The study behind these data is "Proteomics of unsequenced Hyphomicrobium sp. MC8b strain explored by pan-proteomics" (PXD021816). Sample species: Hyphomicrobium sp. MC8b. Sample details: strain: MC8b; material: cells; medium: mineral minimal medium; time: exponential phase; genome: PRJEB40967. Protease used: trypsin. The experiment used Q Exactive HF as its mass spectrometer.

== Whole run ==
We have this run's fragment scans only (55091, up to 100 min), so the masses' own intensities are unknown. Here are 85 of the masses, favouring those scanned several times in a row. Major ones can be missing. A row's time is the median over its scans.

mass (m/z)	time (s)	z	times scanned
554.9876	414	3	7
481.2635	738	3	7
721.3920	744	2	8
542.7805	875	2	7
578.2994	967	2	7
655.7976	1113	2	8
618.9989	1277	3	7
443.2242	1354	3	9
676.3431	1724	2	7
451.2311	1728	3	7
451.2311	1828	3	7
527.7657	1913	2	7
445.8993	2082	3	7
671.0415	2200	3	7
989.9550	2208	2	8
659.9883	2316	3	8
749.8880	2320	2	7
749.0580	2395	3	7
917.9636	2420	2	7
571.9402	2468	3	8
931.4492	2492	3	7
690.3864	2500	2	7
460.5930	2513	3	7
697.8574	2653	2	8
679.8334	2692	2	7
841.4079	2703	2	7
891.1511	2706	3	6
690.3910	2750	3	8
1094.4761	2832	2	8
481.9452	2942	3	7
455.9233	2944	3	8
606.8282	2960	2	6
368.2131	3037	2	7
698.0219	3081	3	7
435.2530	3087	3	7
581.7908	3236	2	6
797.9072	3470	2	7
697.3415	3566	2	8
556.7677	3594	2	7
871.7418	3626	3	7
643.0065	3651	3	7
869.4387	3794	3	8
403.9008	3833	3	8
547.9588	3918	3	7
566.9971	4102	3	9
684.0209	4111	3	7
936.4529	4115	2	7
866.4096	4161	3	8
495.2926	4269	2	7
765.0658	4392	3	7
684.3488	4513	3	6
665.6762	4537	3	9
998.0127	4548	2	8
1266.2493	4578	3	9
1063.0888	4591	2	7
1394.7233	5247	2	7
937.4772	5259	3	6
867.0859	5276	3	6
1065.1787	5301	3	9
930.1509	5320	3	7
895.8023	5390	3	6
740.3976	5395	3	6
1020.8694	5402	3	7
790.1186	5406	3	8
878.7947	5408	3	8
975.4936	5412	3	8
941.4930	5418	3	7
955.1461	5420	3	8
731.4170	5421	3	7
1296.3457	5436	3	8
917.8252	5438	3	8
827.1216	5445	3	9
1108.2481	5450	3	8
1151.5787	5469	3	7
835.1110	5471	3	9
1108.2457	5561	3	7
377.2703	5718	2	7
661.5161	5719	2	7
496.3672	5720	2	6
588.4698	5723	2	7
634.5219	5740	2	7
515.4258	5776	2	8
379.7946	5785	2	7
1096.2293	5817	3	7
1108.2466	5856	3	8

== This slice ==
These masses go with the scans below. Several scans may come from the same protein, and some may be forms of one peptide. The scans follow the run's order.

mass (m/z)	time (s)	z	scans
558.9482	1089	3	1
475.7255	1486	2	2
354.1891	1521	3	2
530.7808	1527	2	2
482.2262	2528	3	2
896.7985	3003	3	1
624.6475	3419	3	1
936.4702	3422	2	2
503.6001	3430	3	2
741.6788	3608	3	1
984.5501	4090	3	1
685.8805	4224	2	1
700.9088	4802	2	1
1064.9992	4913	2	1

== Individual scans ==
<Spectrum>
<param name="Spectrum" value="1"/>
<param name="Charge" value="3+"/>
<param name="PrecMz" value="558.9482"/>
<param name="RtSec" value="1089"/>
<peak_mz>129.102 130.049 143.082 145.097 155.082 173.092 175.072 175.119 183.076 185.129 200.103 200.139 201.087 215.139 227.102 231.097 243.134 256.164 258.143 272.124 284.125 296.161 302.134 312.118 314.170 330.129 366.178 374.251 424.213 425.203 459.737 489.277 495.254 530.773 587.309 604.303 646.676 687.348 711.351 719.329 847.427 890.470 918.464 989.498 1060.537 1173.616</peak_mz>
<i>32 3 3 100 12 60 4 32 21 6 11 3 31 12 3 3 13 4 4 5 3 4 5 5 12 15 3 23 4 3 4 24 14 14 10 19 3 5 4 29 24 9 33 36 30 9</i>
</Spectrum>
Interpretation: TAEAELAAAKDDS(fo)AKR (likely); or TAEAELAAAKDDSAK(fo)R (unlikely)
Source protein: ATP synthase epsilon chain (atpC, A0A1I7NTJ2, Hyphomicrobium facile)
Ion assignments (first sequence): 143.082 = int(AA) | 145.097 = a2+ | 155.082 = b2-H2O+ | 173.092 = b2+ | 175.119 = y1+ | 183.076 = int(AE-H2O) | 185.129 = int(LA) | 200.139 = int(AK) | 201.087 = int(AE) | 215.139 = int(EL-CO) | 243.134 = int(EL) | 256.164 = int(LAA) | 272.124 = int(AEA) | 284.125 = b3-H2O+ | 296.161 = int(AEL-H2O) | 302.134 = b3+ | 312.118 = int(EAE-H2O) | 314.170 = int(AEL) | 330.129 = int(EAE) | 374.251 = y3+ | 424.213 = y7++ | 459.737 = y8++ | 489.277 = y4+ | 495.254 = y9++ | 530.773 = y10++ | 587.309 = y11++ | 604.303 = y5+ | 687.348 = y13++ | 719.329 = y6+ | 847.427 = y7+ | 918.464 = y8+ | 989.498 = y9+ | 1060.537 = y10+ | 1173.616 = y11+

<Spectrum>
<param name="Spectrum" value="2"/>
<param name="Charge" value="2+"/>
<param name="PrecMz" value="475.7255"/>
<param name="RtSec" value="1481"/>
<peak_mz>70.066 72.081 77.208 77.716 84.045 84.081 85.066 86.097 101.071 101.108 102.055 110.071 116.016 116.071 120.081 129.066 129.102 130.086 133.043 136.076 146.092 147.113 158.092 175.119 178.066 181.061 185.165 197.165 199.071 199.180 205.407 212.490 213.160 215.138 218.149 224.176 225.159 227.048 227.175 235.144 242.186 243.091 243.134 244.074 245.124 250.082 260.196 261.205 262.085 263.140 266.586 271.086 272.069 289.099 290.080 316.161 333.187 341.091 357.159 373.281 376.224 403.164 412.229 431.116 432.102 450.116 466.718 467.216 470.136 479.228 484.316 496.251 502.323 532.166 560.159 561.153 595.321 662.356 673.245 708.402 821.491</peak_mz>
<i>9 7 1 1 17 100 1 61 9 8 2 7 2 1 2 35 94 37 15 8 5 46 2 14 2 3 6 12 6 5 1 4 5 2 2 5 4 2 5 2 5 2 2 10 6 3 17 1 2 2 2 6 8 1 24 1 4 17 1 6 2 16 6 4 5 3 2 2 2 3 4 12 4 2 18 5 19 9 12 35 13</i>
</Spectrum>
Interpretation: QC(cam)C(cam)ELLK (confident)
Source protein: NADH-quinone oxidoreductase subunit D (nuoD, A0A1I7NG75, Hyphomicrobium facile)
Ion assignments: 84.045 = Imm-E-H2O | 84.081 = Imm-K-NH3 | 86.097 = Imm-L/I | 101.071 = a1+ | 101.108 = Imm-K | 102.055 = Imm-E | 129.102 = y1-H2O+ | 130.086 = y1-NH3+ | 133.043 = Imm-C(cam) | 147.113 = y1+ | 260.196 = y2+ | 271.086 = b2-H2O+ | 272.069 = b2-NH3+ | 289.099 = b2+ | 373.281 = y3+ | 403.164 = int(C(cam)EL) | 431.116 = b3-H2O+ | 432.102 = b3-NH3+ | 466.718 = prec-H2O++ | 467.216 = prec-NH3++ | 484.316 = y4-H2O+ | 502.323 = y4+ | 560.159 = b4-H2O+ | 662.356 = y5+ | 673.245 = b5-H2O+
Another precursor seems to contribute: KLLVYASR, charge 2, m/z 475.30; its peaks: 175.119 = y1+ | 242.186 = b2+ | 333.187 = y3+ | 496.251 = y4+ | 595.321 = y5+ | 708.402 = y6+ | 821.491 = y7+

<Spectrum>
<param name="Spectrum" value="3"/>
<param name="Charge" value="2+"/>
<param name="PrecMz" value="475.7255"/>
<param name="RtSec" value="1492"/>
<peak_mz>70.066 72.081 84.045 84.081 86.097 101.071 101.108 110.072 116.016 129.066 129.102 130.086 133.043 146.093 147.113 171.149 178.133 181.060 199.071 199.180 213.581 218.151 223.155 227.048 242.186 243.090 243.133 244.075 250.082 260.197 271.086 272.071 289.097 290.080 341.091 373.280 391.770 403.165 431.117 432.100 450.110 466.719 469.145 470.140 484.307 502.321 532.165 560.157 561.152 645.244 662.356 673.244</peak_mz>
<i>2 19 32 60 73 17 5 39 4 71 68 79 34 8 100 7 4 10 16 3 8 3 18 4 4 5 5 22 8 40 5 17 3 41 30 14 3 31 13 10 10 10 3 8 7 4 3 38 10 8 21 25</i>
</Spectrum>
Same precursor as scan 2 and at about the same time. Shared peaks include that scan's b2+, y1+, y2+, y3+, y4+ and y5+.
Interpretation: QC(cam)C(cam)ELLK (confident)
Source protein: NADH-quinone oxidoreductase subunit D (nuoD, A0A1I7NG75, Hyphomicrobium facile)
Ion assignments: 84.045 = Imm-E-H2O | 84.081 = Imm-K-NH3 | 86.097 = Imm-L/I | 101.071 = a1+ | 101.108 = Imm-K | 129.102 = y1-H2O+ | 130.086 = y1-NH3+ | 133.043 = Imm-C(cam) | 147.113 = y1+ | 242.186 = y2-H2O+ | 243.133 = int(EL) | 260.197 = y2+ | 271.086 = b2-H2O+ | 272.071 = b2-NH3+ | 289.097 = b2+ | 290.080 = int(C(cam)E) | 373.280 = y3+ | 403.165 = int(C(cam)EL) | 431.117 = b3-H2O+ | 432.100 = b3-NH3+ | 450.110 = int(C(cam)C(cam)E) | 466.719 = prec-H2O++ | 484.307 = y4-H2O+ | 502.321 = y4+ | 560.157 = b4-H2O+ | 662.356 = y5+ | 673.244 = b5-H2O+

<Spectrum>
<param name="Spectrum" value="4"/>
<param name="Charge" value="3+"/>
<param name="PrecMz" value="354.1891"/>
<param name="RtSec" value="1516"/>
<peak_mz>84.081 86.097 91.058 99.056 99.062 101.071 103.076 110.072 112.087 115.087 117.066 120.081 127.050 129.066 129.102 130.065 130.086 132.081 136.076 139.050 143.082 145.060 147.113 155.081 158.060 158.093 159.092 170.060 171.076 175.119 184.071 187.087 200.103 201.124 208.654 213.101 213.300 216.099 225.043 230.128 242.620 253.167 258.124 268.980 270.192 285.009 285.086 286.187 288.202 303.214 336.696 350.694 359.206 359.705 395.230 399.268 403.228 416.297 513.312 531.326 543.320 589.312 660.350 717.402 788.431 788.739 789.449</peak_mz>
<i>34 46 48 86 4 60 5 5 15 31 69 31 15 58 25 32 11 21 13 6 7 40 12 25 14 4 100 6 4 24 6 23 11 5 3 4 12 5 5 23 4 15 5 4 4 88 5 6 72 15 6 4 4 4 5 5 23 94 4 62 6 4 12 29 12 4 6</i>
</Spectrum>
Interpretation: GSGAAWDLRK (confident)
Source protein: NADH-quinone oxidoreductase subunit D (nuoD, A0A1I7NG75, Hyphomicrobium facile)
Ion assignments: 84.081 = Imm-K-NH3 | 86.097 = Imm-L/I | 112.087 = Imm-R-NH3 | 117.066 = a2+ | 127.050 = b2-H2O+ | 129.102 = y1-H2O+ | 130.086 = y1-NH3+ | 145.060 = b2+ | 147.113 = y1+ | 159.092 = Imm-W | 184.071 = b3-H2O+ | 200.103 = int(GAA) | 208.654 = y3++ | 216.099 = int(SGA) | 286.187 = y2-NH3+ | 303.214 = y2+ | 350.694 = y5-NH3++ | 359.206 = y5++ | 399.268 = y3-NH3+ | 416.297 = y3+ | 513.312 = y4-H2O+ | 531.326 = y4+ | 717.402 = y5+ | 788.431 = y6+

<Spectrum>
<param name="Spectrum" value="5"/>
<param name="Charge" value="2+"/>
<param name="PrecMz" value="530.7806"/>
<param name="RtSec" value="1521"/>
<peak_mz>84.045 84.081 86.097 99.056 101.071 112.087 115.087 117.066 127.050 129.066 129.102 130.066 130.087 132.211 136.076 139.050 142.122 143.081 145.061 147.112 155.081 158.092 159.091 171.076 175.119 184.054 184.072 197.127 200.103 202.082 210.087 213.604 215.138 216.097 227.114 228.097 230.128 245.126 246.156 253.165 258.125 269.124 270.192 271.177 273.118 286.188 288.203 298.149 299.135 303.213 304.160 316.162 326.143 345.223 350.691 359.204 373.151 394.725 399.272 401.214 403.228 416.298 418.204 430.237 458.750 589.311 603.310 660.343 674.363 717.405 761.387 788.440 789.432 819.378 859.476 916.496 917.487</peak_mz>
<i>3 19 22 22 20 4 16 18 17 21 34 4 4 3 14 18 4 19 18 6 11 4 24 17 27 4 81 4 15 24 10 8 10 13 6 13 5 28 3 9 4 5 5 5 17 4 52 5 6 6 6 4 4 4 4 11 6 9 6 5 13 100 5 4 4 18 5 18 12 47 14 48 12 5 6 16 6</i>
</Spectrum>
Same neutral mass as scan 4, in a different charge state and at about the same time. Shared peaks include scan 4's b2+, y1+, y2+, y3+, y5+, y5++ and y6+.
Interpretation: GSGAAWDLRK (confident)
Source protein: NADH-quinone oxidoreductase subunit D (nuoD, A0A1I7NG75, Hyphomicrobium facile)
Ion assignments: 84.081 = Imm-K-NH3 | 86.097 = Imm-L/I | 101.071 = int(GA-CO) | 112.087 = Imm-R-NH3 | 115.087 = int(AA-CO) | 117.066 = a2+ | 127.050 = b2-H2O+ | 129.066 = int(GA) | 129.102 = y1-H2O+ | 130.087 = y1-NH3+ | 143.081 = int(AA) | 145.061 = b2+ | 147.112 = y1+ | 159.091 = Imm-W | 184.072 = b3-H2O+ | 200.103 = int(GAA) | 202.082 = b3+ | 216.097 = int(SGA) | 230.128 = int(AW-CO) | 245.126 = a4+ | 258.125 = int(AW) | 270.192 = int(LR) | 273.118 = b4+ | 286.188 = y2-NH3+ | 303.213 = y2+ | 326.143 = b5-H2O+ | 350.691 = y5-NH3++ | 359.204 = y5++ | 373.151 = int(AWD) | 394.725 = y6++ | 399.272 = y3-NH3+ | 416.298 = y3+ | 430.237 = y7++ | 458.750 = y8++ | 717.405 = y5+ | 788.440 = y6+ | 859.476 = y7+ | 916.496 = y8+

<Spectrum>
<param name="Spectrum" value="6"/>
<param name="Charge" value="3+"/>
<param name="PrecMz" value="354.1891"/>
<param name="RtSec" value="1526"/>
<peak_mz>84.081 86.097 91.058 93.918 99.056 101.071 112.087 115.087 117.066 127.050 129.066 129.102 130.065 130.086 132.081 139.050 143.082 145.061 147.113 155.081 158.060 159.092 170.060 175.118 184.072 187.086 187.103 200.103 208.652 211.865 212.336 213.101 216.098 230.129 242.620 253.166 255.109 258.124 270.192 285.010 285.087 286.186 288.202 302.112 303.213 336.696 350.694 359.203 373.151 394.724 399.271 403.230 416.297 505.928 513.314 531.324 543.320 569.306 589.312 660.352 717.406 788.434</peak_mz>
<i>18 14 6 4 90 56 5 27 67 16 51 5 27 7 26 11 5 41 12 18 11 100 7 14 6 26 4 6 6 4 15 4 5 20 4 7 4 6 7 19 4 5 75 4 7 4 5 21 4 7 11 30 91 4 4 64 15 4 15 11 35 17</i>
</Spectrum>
Same precursor as scan 4 and at about the same time. The peaks in common include that scan's y1+, y2+, y3+, y3++, y4+, y5+, y5++ and y6+.
Interpretation: GSGAAWDLRK (confident)
Source protein: NADH-quinone oxidoreductase subunit D (nuoD, A0A1I7NG75, Hyphomicrobium facile)
Ion assignments: 84.081 = Imm-K-NH3 | 86.097 = Imm-L/I | 101.071 = int(GA-CO) | 112.087 = Imm-R-NH3 | 115.087 = int(AA-CO) | 117.066 = a2+ | 127.050 = b2-H2O+ | 129.066 = int(GA) | 129.102 = y1-H2O+ | 130.086 = y1-NH3+ | 143.082 = int(AA) | 145.061 = b2+ | 147.113 = y1+ | 159.092 = Imm-W | 184.072 = b3-H2O+ | 200.103 = int(GAA) | 208.652 = y3++ | 216.098 = int(SGA) | 230.129 = int(AW-CO) | 255.109 = b4-H2O+ | 258.124 = int(AW) | 270.192 = int(LR) | 286.186 = y2-NH3+ | 302.112 = int(WD) | 303.213 = y2+ | 350.694 = y5-NH3++ | 359.203 = y5++ | 373.151 = int(AWD) | 394.724 = y6++ | 399.271 = y3-NH3+ | 416.297 = y3+ | 513.314 = y4-H2O+ | 531.324 = y4+ | 717.406 = y5+ | 788.434 = y6+

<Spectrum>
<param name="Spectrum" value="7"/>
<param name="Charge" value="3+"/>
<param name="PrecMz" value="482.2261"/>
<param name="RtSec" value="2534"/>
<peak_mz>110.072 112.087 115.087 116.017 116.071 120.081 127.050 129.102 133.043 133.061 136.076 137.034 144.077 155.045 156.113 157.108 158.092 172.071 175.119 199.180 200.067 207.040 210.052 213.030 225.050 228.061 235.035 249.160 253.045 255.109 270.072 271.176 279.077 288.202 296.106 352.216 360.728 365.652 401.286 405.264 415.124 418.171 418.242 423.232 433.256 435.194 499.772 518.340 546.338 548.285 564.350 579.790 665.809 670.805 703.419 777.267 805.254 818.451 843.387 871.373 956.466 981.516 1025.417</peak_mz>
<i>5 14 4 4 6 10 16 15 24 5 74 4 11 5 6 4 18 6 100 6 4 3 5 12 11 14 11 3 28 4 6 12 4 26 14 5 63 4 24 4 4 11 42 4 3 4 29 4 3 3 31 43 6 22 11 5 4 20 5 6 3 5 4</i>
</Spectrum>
Interpretation: NGDC(cam)YDRYLIR (confident)
Source protein: NADH-quinone oxidoreductase subunit D (nuoD, A0A1I7NG75, Hyphomicrobium facile)
Ion assignments: 112.087 = Imm-R-NH3 | 133.043 = Imm-C(cam) | 136.076 = Imm-Y | 144.077 = a2+ | 155.045 = b2-NH3+ | 157.108 = y1-H2O+ | 158.092 = y1-NH3+ | 172.071 = b2+ | 175.119 = y1+ | 270.072 = b3-NH3+ | 271.176 = y2-NH3+ | 288.202 = y2+ | 352.216 = y5-NH3++ | 360.728 = y5++ | 401.286 = y3+ | 418.242 = y6++ | 433.256 = int(RYL) | 499.772 = y7++ | 546.338 = y4-H2O+ | 548.285 = int(DRYL) | 564.350 = y4+ | 579.790 = y8++ | 665.809 = y10++ | 703.419 = y5-NH3+ | 818.451 = y6-NH3+ | 981.516 = y7-NH3+

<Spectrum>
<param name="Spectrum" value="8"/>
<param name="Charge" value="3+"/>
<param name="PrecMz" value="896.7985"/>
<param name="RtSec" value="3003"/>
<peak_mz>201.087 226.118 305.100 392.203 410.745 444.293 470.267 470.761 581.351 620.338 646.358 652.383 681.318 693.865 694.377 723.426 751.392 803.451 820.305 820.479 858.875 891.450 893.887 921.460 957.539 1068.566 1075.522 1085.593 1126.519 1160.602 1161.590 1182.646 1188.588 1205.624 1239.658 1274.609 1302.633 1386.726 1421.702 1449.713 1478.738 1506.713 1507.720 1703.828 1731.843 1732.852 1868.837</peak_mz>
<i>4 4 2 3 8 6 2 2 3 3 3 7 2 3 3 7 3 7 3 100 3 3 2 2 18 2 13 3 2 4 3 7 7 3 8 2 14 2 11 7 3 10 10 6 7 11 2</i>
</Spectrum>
Interpretation: AETEIRNFNINFGPQHPAAHGVLR (confident)
Source protein: NADH-quinone oxidoreductase subunit D (nuoD, A0A1I7NG75, Hyphomicrobium facile)
Ion assignments: 201.087 = b2+ | 226.118 = int(PQ) | 410.745 = y8++ | 444.293 = y4+ | 470.761 = y9-NH3++ | 581.351 = y5+ | 620.338 = y12++ | 652.383 = y6+ | 693.865 = y13++ | 723.426 = y7+ | 803.451 = y8-NH3+ | 820.479 = y8+ | 957.539 = y9+ | 1068.566 = y10-NH3+ | 1075.522 = b9+ | 1085.593 = y10+ | 1160.602 = a10+ | 1182.646 = y11+ | 1188.588 = b10+ | 1239.658 = y12+ | 1302.633 = b11+ | 1386.726 = y13+ | 1449.713 = b12+ | 1478.738 = a13+ | 1506.713 = b13+ | 1507.720 = b13+ iso1 | 1731.843 = b15+ | 1732.852 = b15+ iso1

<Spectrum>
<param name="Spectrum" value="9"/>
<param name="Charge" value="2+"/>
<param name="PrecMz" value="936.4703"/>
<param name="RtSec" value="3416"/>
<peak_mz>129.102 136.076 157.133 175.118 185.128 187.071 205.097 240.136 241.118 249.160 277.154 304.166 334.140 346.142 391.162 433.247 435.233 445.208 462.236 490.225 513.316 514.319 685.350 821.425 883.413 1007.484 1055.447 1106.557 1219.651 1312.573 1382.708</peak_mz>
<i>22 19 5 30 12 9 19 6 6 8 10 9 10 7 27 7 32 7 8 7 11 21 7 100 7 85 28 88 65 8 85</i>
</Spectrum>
Interpretation: GEFGVYLVADGSNKPYR (confident)
Source protein: a variant or close relative of NADH-quinone oxidoreductase subunit D (nuoD, A0A1I7NG75, Hyphomicrobium facile)
Ion assignments: 136.076 = Imm-Y | 175.118 = y1+ | 187.071 = b2+ | 205.097 = int(FG) | 249.160 = int(YL-CO) | 277.154 = int(YL) | 304.166 = int(FGV) | 334.140 = b3+ | 391.162 = b4+ | 433.247 = int(GVYL) | 435.233 = y3+ | 462.236 = a5+ | 490.225 = b5+ | 821.425 = y7+ | 1007.484 = y9+ | 1106.557 = y10+ | 1219.651 = y11+ | 1382.708 = y12+

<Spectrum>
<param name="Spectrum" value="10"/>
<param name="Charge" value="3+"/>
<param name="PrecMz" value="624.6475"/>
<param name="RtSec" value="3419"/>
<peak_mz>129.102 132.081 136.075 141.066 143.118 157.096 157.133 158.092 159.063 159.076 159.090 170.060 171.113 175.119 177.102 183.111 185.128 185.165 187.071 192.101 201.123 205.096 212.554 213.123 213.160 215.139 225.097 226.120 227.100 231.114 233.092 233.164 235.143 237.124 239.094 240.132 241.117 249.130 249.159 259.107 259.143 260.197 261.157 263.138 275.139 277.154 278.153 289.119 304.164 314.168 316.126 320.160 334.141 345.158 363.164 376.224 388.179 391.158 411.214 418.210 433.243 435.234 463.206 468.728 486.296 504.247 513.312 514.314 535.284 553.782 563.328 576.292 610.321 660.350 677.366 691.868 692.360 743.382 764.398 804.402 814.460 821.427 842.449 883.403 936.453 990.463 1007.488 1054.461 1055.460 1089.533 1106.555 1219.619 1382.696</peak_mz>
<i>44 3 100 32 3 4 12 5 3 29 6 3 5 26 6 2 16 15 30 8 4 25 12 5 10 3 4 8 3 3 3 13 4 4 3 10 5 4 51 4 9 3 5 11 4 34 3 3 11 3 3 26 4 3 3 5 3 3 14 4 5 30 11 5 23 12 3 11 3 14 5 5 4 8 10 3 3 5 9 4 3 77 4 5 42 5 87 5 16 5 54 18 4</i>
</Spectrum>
The same neutral mass as scan 9, at another charge and at about the same time. The peaks in common include that scan's b3+, b4+, y1+, y3+, y7+, y9+, y10+ and y12+.
Interpretation: GEFGVYLVADGSNKPYR (confident)
Source protein: a variant or close relative of NADH-quinone oxidoreductase subunit D (nuoD, A0A1I7NG75, Hyphomicrobium facile)
Ion assignments: 129.102 = int(GV-CO) | 136.075 = Imm-Y | 143.118 = int(VA-CO) | 157.096 = int(GV) | 158.092 = y1-NH3+ | 159.076 = a2+ | 171.113 = int(VA) | 175.119 = y1+ | 177.102 = int(FG-CO) | 185.165 = int(LV-CO) | 187.071 = b2+ | 205.096 = int(FG) | 213.160 = int(LV) | 235.143 = int(VY-CO) | 249.159 = int(YL-CO) | 263.138 = int(VY) | 277.154 = int(YL) | 304.164 = int(FGV) | 316.126 = b3-H2O+ | 320.160 = int(GVY) | 334.141 = b3+ | 363.164 = a4+ | 376.224 = int(VYL) | 391.158 = b4+ | 411.214 = y7++ | 418.210 = y3-NH3+ | 433.243 = int(GVYL) | 435.234 = y3+ | 468.728 = y8++ | 504.247 = y9++ | 553.782 = y10++ | 563.328 = y4+ | 610.321 = y11++ | 660.350 = y5-NH3+ | 677.366 = y5+ | 764.398 = y6+ | 804.402 = y7-NH3+ | 821.427 = y7+ | 936.453 = y8+ | 990.463 = y9-NH3+ | 1007.488 = y9+ | 1089.533 = y10-NH3+ | 1106.555 = y10+ | 1219.619 = y11+ | 1382.696 = y12+

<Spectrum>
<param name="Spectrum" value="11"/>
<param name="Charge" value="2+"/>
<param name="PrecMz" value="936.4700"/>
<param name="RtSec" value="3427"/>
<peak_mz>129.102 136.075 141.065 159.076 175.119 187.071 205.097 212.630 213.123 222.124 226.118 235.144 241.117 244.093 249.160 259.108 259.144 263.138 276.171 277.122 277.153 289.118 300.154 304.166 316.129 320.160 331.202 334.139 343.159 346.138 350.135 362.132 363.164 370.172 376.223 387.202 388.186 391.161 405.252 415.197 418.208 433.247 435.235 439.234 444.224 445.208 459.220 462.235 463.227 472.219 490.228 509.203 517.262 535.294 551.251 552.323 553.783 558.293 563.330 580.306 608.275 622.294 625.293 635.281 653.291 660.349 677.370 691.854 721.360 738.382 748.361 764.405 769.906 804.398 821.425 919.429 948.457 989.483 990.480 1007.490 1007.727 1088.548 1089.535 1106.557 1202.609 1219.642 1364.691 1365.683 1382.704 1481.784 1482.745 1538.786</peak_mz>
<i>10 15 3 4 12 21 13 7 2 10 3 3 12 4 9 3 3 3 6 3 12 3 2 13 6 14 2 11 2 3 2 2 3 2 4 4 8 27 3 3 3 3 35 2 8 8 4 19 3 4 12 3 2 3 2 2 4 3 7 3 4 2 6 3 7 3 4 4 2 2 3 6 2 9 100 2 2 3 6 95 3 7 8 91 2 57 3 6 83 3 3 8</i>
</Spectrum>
The same precursor as scan 9 and at about the same time. Shared peaks include scan 9's b5+, y1+, y3+, y7+, y9+, y10+, y11+ and y12+.
Interpretation: GEFGVYLVADGSNKPYR (confident)
Source protein: a variant or close relative of NADH-quinone oxidoreductase subunit D (nuoD, A0A1I7NG75, Hyphomicrobium facile)
Ion assignments: 136.075 = Imm-Y | 159.076 = a2+ | 175.119 = y1+ | 187.071 = b2+ | 205.097 = int(FG) | 235.144 = int(VY-CO) | 244.093 = int(ADG) | 249.160 = int(YL-CO) | 263.138 = int(VY) | 277.153 = int(YL) | 304.166 = int(FGV) | 316.129 = b3-H2O+ | 320.160 = int(GVY) | 334.139 = b3+ | 343.159 = int(VADG) | 363.164 = a4+ | 376.223 = int(VYL) | 391.161 = b4+ | 418.208 = y3-NH3+ | 433.247 = int(GVYL) | 435.235 = y3+ | 462.235 = a5+ | 472.219 = b5-H2O+ | 490.228 = b5+ | 553.783 = y10++ | 563.330 = y4+ | 625.293 = a6+ | 635.281 = b6-H2O+ | 653.291 = b6+ | 660.349 = y5-NH3+ | 677.370 = y5+ | 691.854 = y12++ | 748.361 = b7-H2O+ | 764.405 = y6+ | 769.906 = y14++ | 804.398 = y7-NH3+ | 821.425 = y7+ | 919.429 = y8-NH3+ | 989.483 = y9-H2O+ | 1007.490 = y9+ | 1088.548 = y10-H2O+ | 1089.535 = y10-NH3+ | 1106.557 = y10+ | 1202.609 = y11-NH3+ | 1219.642 = y11+ | 1364.691 = y12-H2O+ | 1365.683 = y12-NH3+ | 1382.704 = y12+ | 1481.784 = y13+ | 1538.786 = y14+

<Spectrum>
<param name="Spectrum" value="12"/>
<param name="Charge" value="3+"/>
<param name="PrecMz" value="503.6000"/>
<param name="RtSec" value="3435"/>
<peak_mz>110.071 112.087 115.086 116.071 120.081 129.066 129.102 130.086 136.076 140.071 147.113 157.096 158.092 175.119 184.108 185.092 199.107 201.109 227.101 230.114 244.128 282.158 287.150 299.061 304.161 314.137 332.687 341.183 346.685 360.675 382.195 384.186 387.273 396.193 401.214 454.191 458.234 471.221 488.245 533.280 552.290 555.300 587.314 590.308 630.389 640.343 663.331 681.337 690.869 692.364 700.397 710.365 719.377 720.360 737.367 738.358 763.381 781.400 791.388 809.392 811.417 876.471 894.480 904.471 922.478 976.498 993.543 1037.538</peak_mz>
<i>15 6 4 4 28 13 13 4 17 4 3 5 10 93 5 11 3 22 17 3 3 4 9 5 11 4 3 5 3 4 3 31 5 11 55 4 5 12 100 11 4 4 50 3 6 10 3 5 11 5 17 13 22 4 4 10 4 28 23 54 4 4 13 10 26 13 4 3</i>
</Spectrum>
Interpretation: AGTFRFELVSPER (confident)
Source protein: ATP synthase epsilon chain (atpC, A0A1I7NTJ2, Hyphomicrobium facile)
Ion assignments: 112.087 = Imm-R-NH3 | 120.081 = Imm-F | 129.066 = b2+ | 157.096 = int(SP-CO) | 158.092 = y1-NH3+ | 175.119 = y1+ | 185.092 = int(SP) | 199.107 = int(PE-CO) | 201.109 = y3++ | 227.101 = int(PE) | 230.114 = b3+ | 304.161 = y2+ | 384.186 = y3-NH3+ | 396.193 = b7-H2O++ | 401.214 = y3+ | 471.221 = y4-NH3+ | 488.245 = y4+ | 533.280 = b5+ | 552.290 = int(TFRF) | 587.314 = y5+ | 640.343 = y10++ | 663.331 = b6-NH3+ | 690.869 = y11++ | 700.397 = y6+ | 710.365 = y12-H2O++ | 719.377 = y12++ | 781.400 = a7+ | 791.388 = b7-H2O+ | 809.392 = b7+ | 894.480 = a8+ | 904.471 = b8-H2O+ | 922.478 = b8+

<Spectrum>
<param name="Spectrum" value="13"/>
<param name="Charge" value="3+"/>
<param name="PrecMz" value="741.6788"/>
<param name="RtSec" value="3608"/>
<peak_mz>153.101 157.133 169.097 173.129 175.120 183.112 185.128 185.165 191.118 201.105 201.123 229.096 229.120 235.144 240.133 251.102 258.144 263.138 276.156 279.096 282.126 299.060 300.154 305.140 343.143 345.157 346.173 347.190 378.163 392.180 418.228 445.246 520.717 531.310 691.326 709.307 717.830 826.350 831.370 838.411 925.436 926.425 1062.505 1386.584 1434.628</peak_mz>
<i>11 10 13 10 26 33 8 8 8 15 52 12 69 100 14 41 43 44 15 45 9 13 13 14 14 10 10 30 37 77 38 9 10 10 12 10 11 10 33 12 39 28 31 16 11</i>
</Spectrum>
Interpretation: LDYVAPMNQEHSFC(cam)LAAEK (confident)
Source protein: NADH-quinone oxidoreductase subunit D (nuoD, A0A1I7NG75, Hyphomicrobium facile)
Ion assignments: 157.133 = int(LA-CO) | 169.097 = int(AP) | 185.128 = int(LA) | 201.105 = y4-NH3++ | 201.123 = a2+ | 229.120 = b2+ | 235.144 = int(YV-CO) | 251.102 = int(DY-CO) | 258.144 = y2-H2O+ | 263.138 = int(YV) | 276.156 = y2+ | 279.096 = int(DY) | 343.143 = int(PMN) | 345.157 = int(C(cam)LA) | 346.173 = y6++ | 347.190 = y3+ | 378.163 = int(DYV) | 392.180 = b3+ | 418.228 = y4+ | 531.310 = y5+ | 831.370 = y14++ | 838.411 = y7+ | 925.436 = y8+ | 1062.505 = y9+

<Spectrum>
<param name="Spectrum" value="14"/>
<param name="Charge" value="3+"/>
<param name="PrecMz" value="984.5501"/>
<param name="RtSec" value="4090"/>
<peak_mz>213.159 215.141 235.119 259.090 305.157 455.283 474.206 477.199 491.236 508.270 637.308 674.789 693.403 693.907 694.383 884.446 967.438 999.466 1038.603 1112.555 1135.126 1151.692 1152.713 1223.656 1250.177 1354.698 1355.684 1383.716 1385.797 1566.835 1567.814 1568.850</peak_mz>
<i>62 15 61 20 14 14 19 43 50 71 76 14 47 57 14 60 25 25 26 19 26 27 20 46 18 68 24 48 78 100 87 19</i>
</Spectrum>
Interpretation: LVLELDGEVVERVDPHIGLLHR(me)GTE(me)K (unlikely)
Source protein: NADH-quinone oxidoreductase subunit D (nuoD, A0A1I7NG75, Hyphomicrobium facile), if the peptide is right
Ion assignments: 213.159 = b2+ | 455.283 = b4+ | 693.403 = y12++ | 693.907 = y12++ iso1 | 1038.603 = y9+ | 1135.126 = y20++ | 1151.692 = y10+ | 1385.797 = y12+ | 1566.835 = b14+

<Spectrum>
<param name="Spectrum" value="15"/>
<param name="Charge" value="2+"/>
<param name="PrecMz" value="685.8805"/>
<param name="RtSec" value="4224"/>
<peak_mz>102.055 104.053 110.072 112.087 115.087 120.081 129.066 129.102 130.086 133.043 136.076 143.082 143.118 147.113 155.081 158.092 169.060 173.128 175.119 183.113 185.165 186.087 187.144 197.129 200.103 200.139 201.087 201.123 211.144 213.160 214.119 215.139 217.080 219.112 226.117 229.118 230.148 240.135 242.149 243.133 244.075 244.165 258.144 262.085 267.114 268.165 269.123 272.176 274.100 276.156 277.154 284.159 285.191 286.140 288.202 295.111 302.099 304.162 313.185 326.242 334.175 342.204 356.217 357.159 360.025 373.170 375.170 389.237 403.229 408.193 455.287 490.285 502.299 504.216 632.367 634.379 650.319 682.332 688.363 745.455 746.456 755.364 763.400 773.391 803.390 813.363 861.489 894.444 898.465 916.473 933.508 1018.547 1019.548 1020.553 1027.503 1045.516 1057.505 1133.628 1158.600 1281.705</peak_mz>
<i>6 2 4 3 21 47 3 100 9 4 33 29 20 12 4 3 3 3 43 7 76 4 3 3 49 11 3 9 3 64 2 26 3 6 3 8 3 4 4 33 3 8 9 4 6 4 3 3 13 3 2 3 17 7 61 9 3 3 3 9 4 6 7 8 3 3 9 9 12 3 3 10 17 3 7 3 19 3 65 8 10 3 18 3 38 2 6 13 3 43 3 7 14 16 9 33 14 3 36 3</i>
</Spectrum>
Interpretation: LVLELDGEVVER (confident)
Source protein: NADH-quinone oxidoreductase subunit D (nuoD, A0A1I7NG75, Hyphomicrobium facile)
Ion assignments: 102.055 = Imm-E | 112.087 = Imm-R-NH3 | 158.092 = y1-NH3+ | 175.119 = y1+ | 185.165 = a2+ | 213.160 = b2+ | 286.140 = int(LDG) | 302.099 = int(DGE) | 304.162 = y2+ | 326.242 = b3+ | 342.204 = int(VLE) | 356.217 = int(LEL) | 403.229 = y3+ | 455.287 = b4+ | 502.299 = y4+ | 688.363 = y6+ | 803.390 = y7+ | 898.465 = y8-H2O+ | 916.473 = y8+ | 1027.503 = y9-H2O+ | 1045.516 = y9+ | 1158.600 = y10+
Another precursor seems to contribute: AAGLYMIC(cam)TIEK, charge 2, m/z 685.35; its peaks: 143.082 = b2+ | 147.113 = y1+ | 200.103 = b3+ | 276.156 = y2+ | 313.185 = b4+ | 389.237 = y3+ | 490.285 = y4+ | 650.319 = y5+ | 763.400 = y6+ | 894.444 = y7+ | 1057.505 = y8+

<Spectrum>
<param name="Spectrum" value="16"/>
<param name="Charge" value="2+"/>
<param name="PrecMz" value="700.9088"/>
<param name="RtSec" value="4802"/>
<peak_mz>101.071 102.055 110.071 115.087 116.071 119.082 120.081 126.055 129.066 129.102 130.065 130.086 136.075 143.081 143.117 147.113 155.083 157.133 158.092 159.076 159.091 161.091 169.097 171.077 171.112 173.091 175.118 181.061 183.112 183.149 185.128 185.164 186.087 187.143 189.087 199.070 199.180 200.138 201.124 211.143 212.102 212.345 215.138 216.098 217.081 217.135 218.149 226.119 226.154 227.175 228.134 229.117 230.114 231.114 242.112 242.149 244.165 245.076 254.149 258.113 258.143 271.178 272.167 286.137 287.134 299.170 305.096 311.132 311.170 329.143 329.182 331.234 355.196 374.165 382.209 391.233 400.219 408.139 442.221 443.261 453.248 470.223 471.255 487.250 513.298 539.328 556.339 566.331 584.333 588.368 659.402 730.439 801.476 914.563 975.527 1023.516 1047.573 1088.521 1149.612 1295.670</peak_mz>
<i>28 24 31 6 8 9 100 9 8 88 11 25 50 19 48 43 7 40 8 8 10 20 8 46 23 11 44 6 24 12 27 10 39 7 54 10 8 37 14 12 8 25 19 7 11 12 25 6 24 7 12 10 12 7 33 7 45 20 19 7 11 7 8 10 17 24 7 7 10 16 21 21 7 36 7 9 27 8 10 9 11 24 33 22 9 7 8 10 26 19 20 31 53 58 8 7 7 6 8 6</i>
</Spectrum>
Interpretation: STANILAAASGLIAK (confident)
Source protein: DNA 3'-5' helicase (SAMN04488557_0245, A0A1I7MU47, Hyphomicrobium facile)
Ion assignments: 129.102 = y1-H2O+ | 130.086 = y1-NH3+ | 147.113 = y1+ | 161.091 = a2+ | 171.077 = b2-H2O+ | 189.087 = b2+ | 200.138 = y2-H2O+ | 201.124 = y2-NH3+ | 212.102 = int(AAS-H2O) | 216.098 = int(ASG) | 218.149 = y2+ | 230.114 = int(AAS) | 242.112 = b3-H2O+ | 258.143 = int(SGL) | 287.134 = int(TAN) | 299.170 = int(ANI) | 329.182 = int(ASGL) | 331.234 = y3+ | 374.165 = b4+ | 400.219 = int(TANI) | 470.223 = b5-NH3+ | 487.250 = b5+ | 588.368 = y6+ | 659.402 = y7+ | 730.439 = y8+ | 801.476 = y9+ | 914.563 = y10+

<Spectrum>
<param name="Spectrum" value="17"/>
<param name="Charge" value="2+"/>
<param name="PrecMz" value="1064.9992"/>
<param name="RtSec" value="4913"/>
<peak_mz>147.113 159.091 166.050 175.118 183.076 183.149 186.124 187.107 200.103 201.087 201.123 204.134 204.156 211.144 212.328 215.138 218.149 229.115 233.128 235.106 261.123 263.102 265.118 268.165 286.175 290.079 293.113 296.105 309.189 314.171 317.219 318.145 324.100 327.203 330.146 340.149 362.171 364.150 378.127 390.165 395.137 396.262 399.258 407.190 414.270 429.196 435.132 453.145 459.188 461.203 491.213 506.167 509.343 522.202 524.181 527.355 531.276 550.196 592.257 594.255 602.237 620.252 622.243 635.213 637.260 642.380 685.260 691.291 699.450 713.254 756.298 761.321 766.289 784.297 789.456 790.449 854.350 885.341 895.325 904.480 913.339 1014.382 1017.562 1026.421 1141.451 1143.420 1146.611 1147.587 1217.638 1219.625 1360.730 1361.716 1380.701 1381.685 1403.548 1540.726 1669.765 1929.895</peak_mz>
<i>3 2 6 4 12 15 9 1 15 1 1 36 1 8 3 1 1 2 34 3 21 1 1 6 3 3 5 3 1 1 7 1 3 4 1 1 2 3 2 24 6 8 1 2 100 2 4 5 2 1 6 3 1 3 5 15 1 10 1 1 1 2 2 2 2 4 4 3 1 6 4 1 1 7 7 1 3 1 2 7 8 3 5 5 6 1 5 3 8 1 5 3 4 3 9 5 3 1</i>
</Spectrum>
Interpretation: not identified

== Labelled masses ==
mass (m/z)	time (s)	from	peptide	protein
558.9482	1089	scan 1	TAEAELAAAKDDS(fo)AKR (site uncertain)	atpC
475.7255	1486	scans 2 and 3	QC(cam)C(cam)ELLK	nuoD
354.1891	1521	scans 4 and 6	GSGAAWDLRK	nuoD
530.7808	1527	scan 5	GSGAAWDLRK	nuoD
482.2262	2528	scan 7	NGDC(cam)YDRYLIR	nuoD
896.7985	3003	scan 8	AETEIRNFNINFGPQHPAAHGVLR	nuoD
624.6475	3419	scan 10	GEFGVYLVADGSNKPYR	a variant or close relative of nuoD
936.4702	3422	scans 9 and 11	GEFGVYLVADGSNKPYR	a variant or close relative of nuoD
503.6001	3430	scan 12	AGTFRFELVSPER	atpC
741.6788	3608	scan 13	LDYVAPMNQEHSFC(cam)LAAEK	nuoD
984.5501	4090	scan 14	LVLELDGEVVERVDPHIGLLHR(me)GTE(me)K (only a guess)	nuoD, if the peptide is right
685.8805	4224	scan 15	LVLELDGEVVER	nuoD
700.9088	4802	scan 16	STANILAAASGLIAK	DNA 3'-5' helicase (A0A1I7MU47)
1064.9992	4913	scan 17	unknown	-

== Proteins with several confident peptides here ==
- Scans 1 and 12: 2 peptides of ATP synthase epsilon chain (atpC, A0A1I7NTJ2, Hyphomicrobium facile). These scans cover residues 2-14 and 100-115 of its 132 residues.
- Scans 2, 3, 4, 5, 6, 7, 8, 9, 10, 11, 13 and 15: 7 peptides of NADH-quinone oxidoreductase subunit D (nuoD, A0A1I7NG75, Hyphomicrobium facile) or of its close relatives. Scan 14 may belong here too.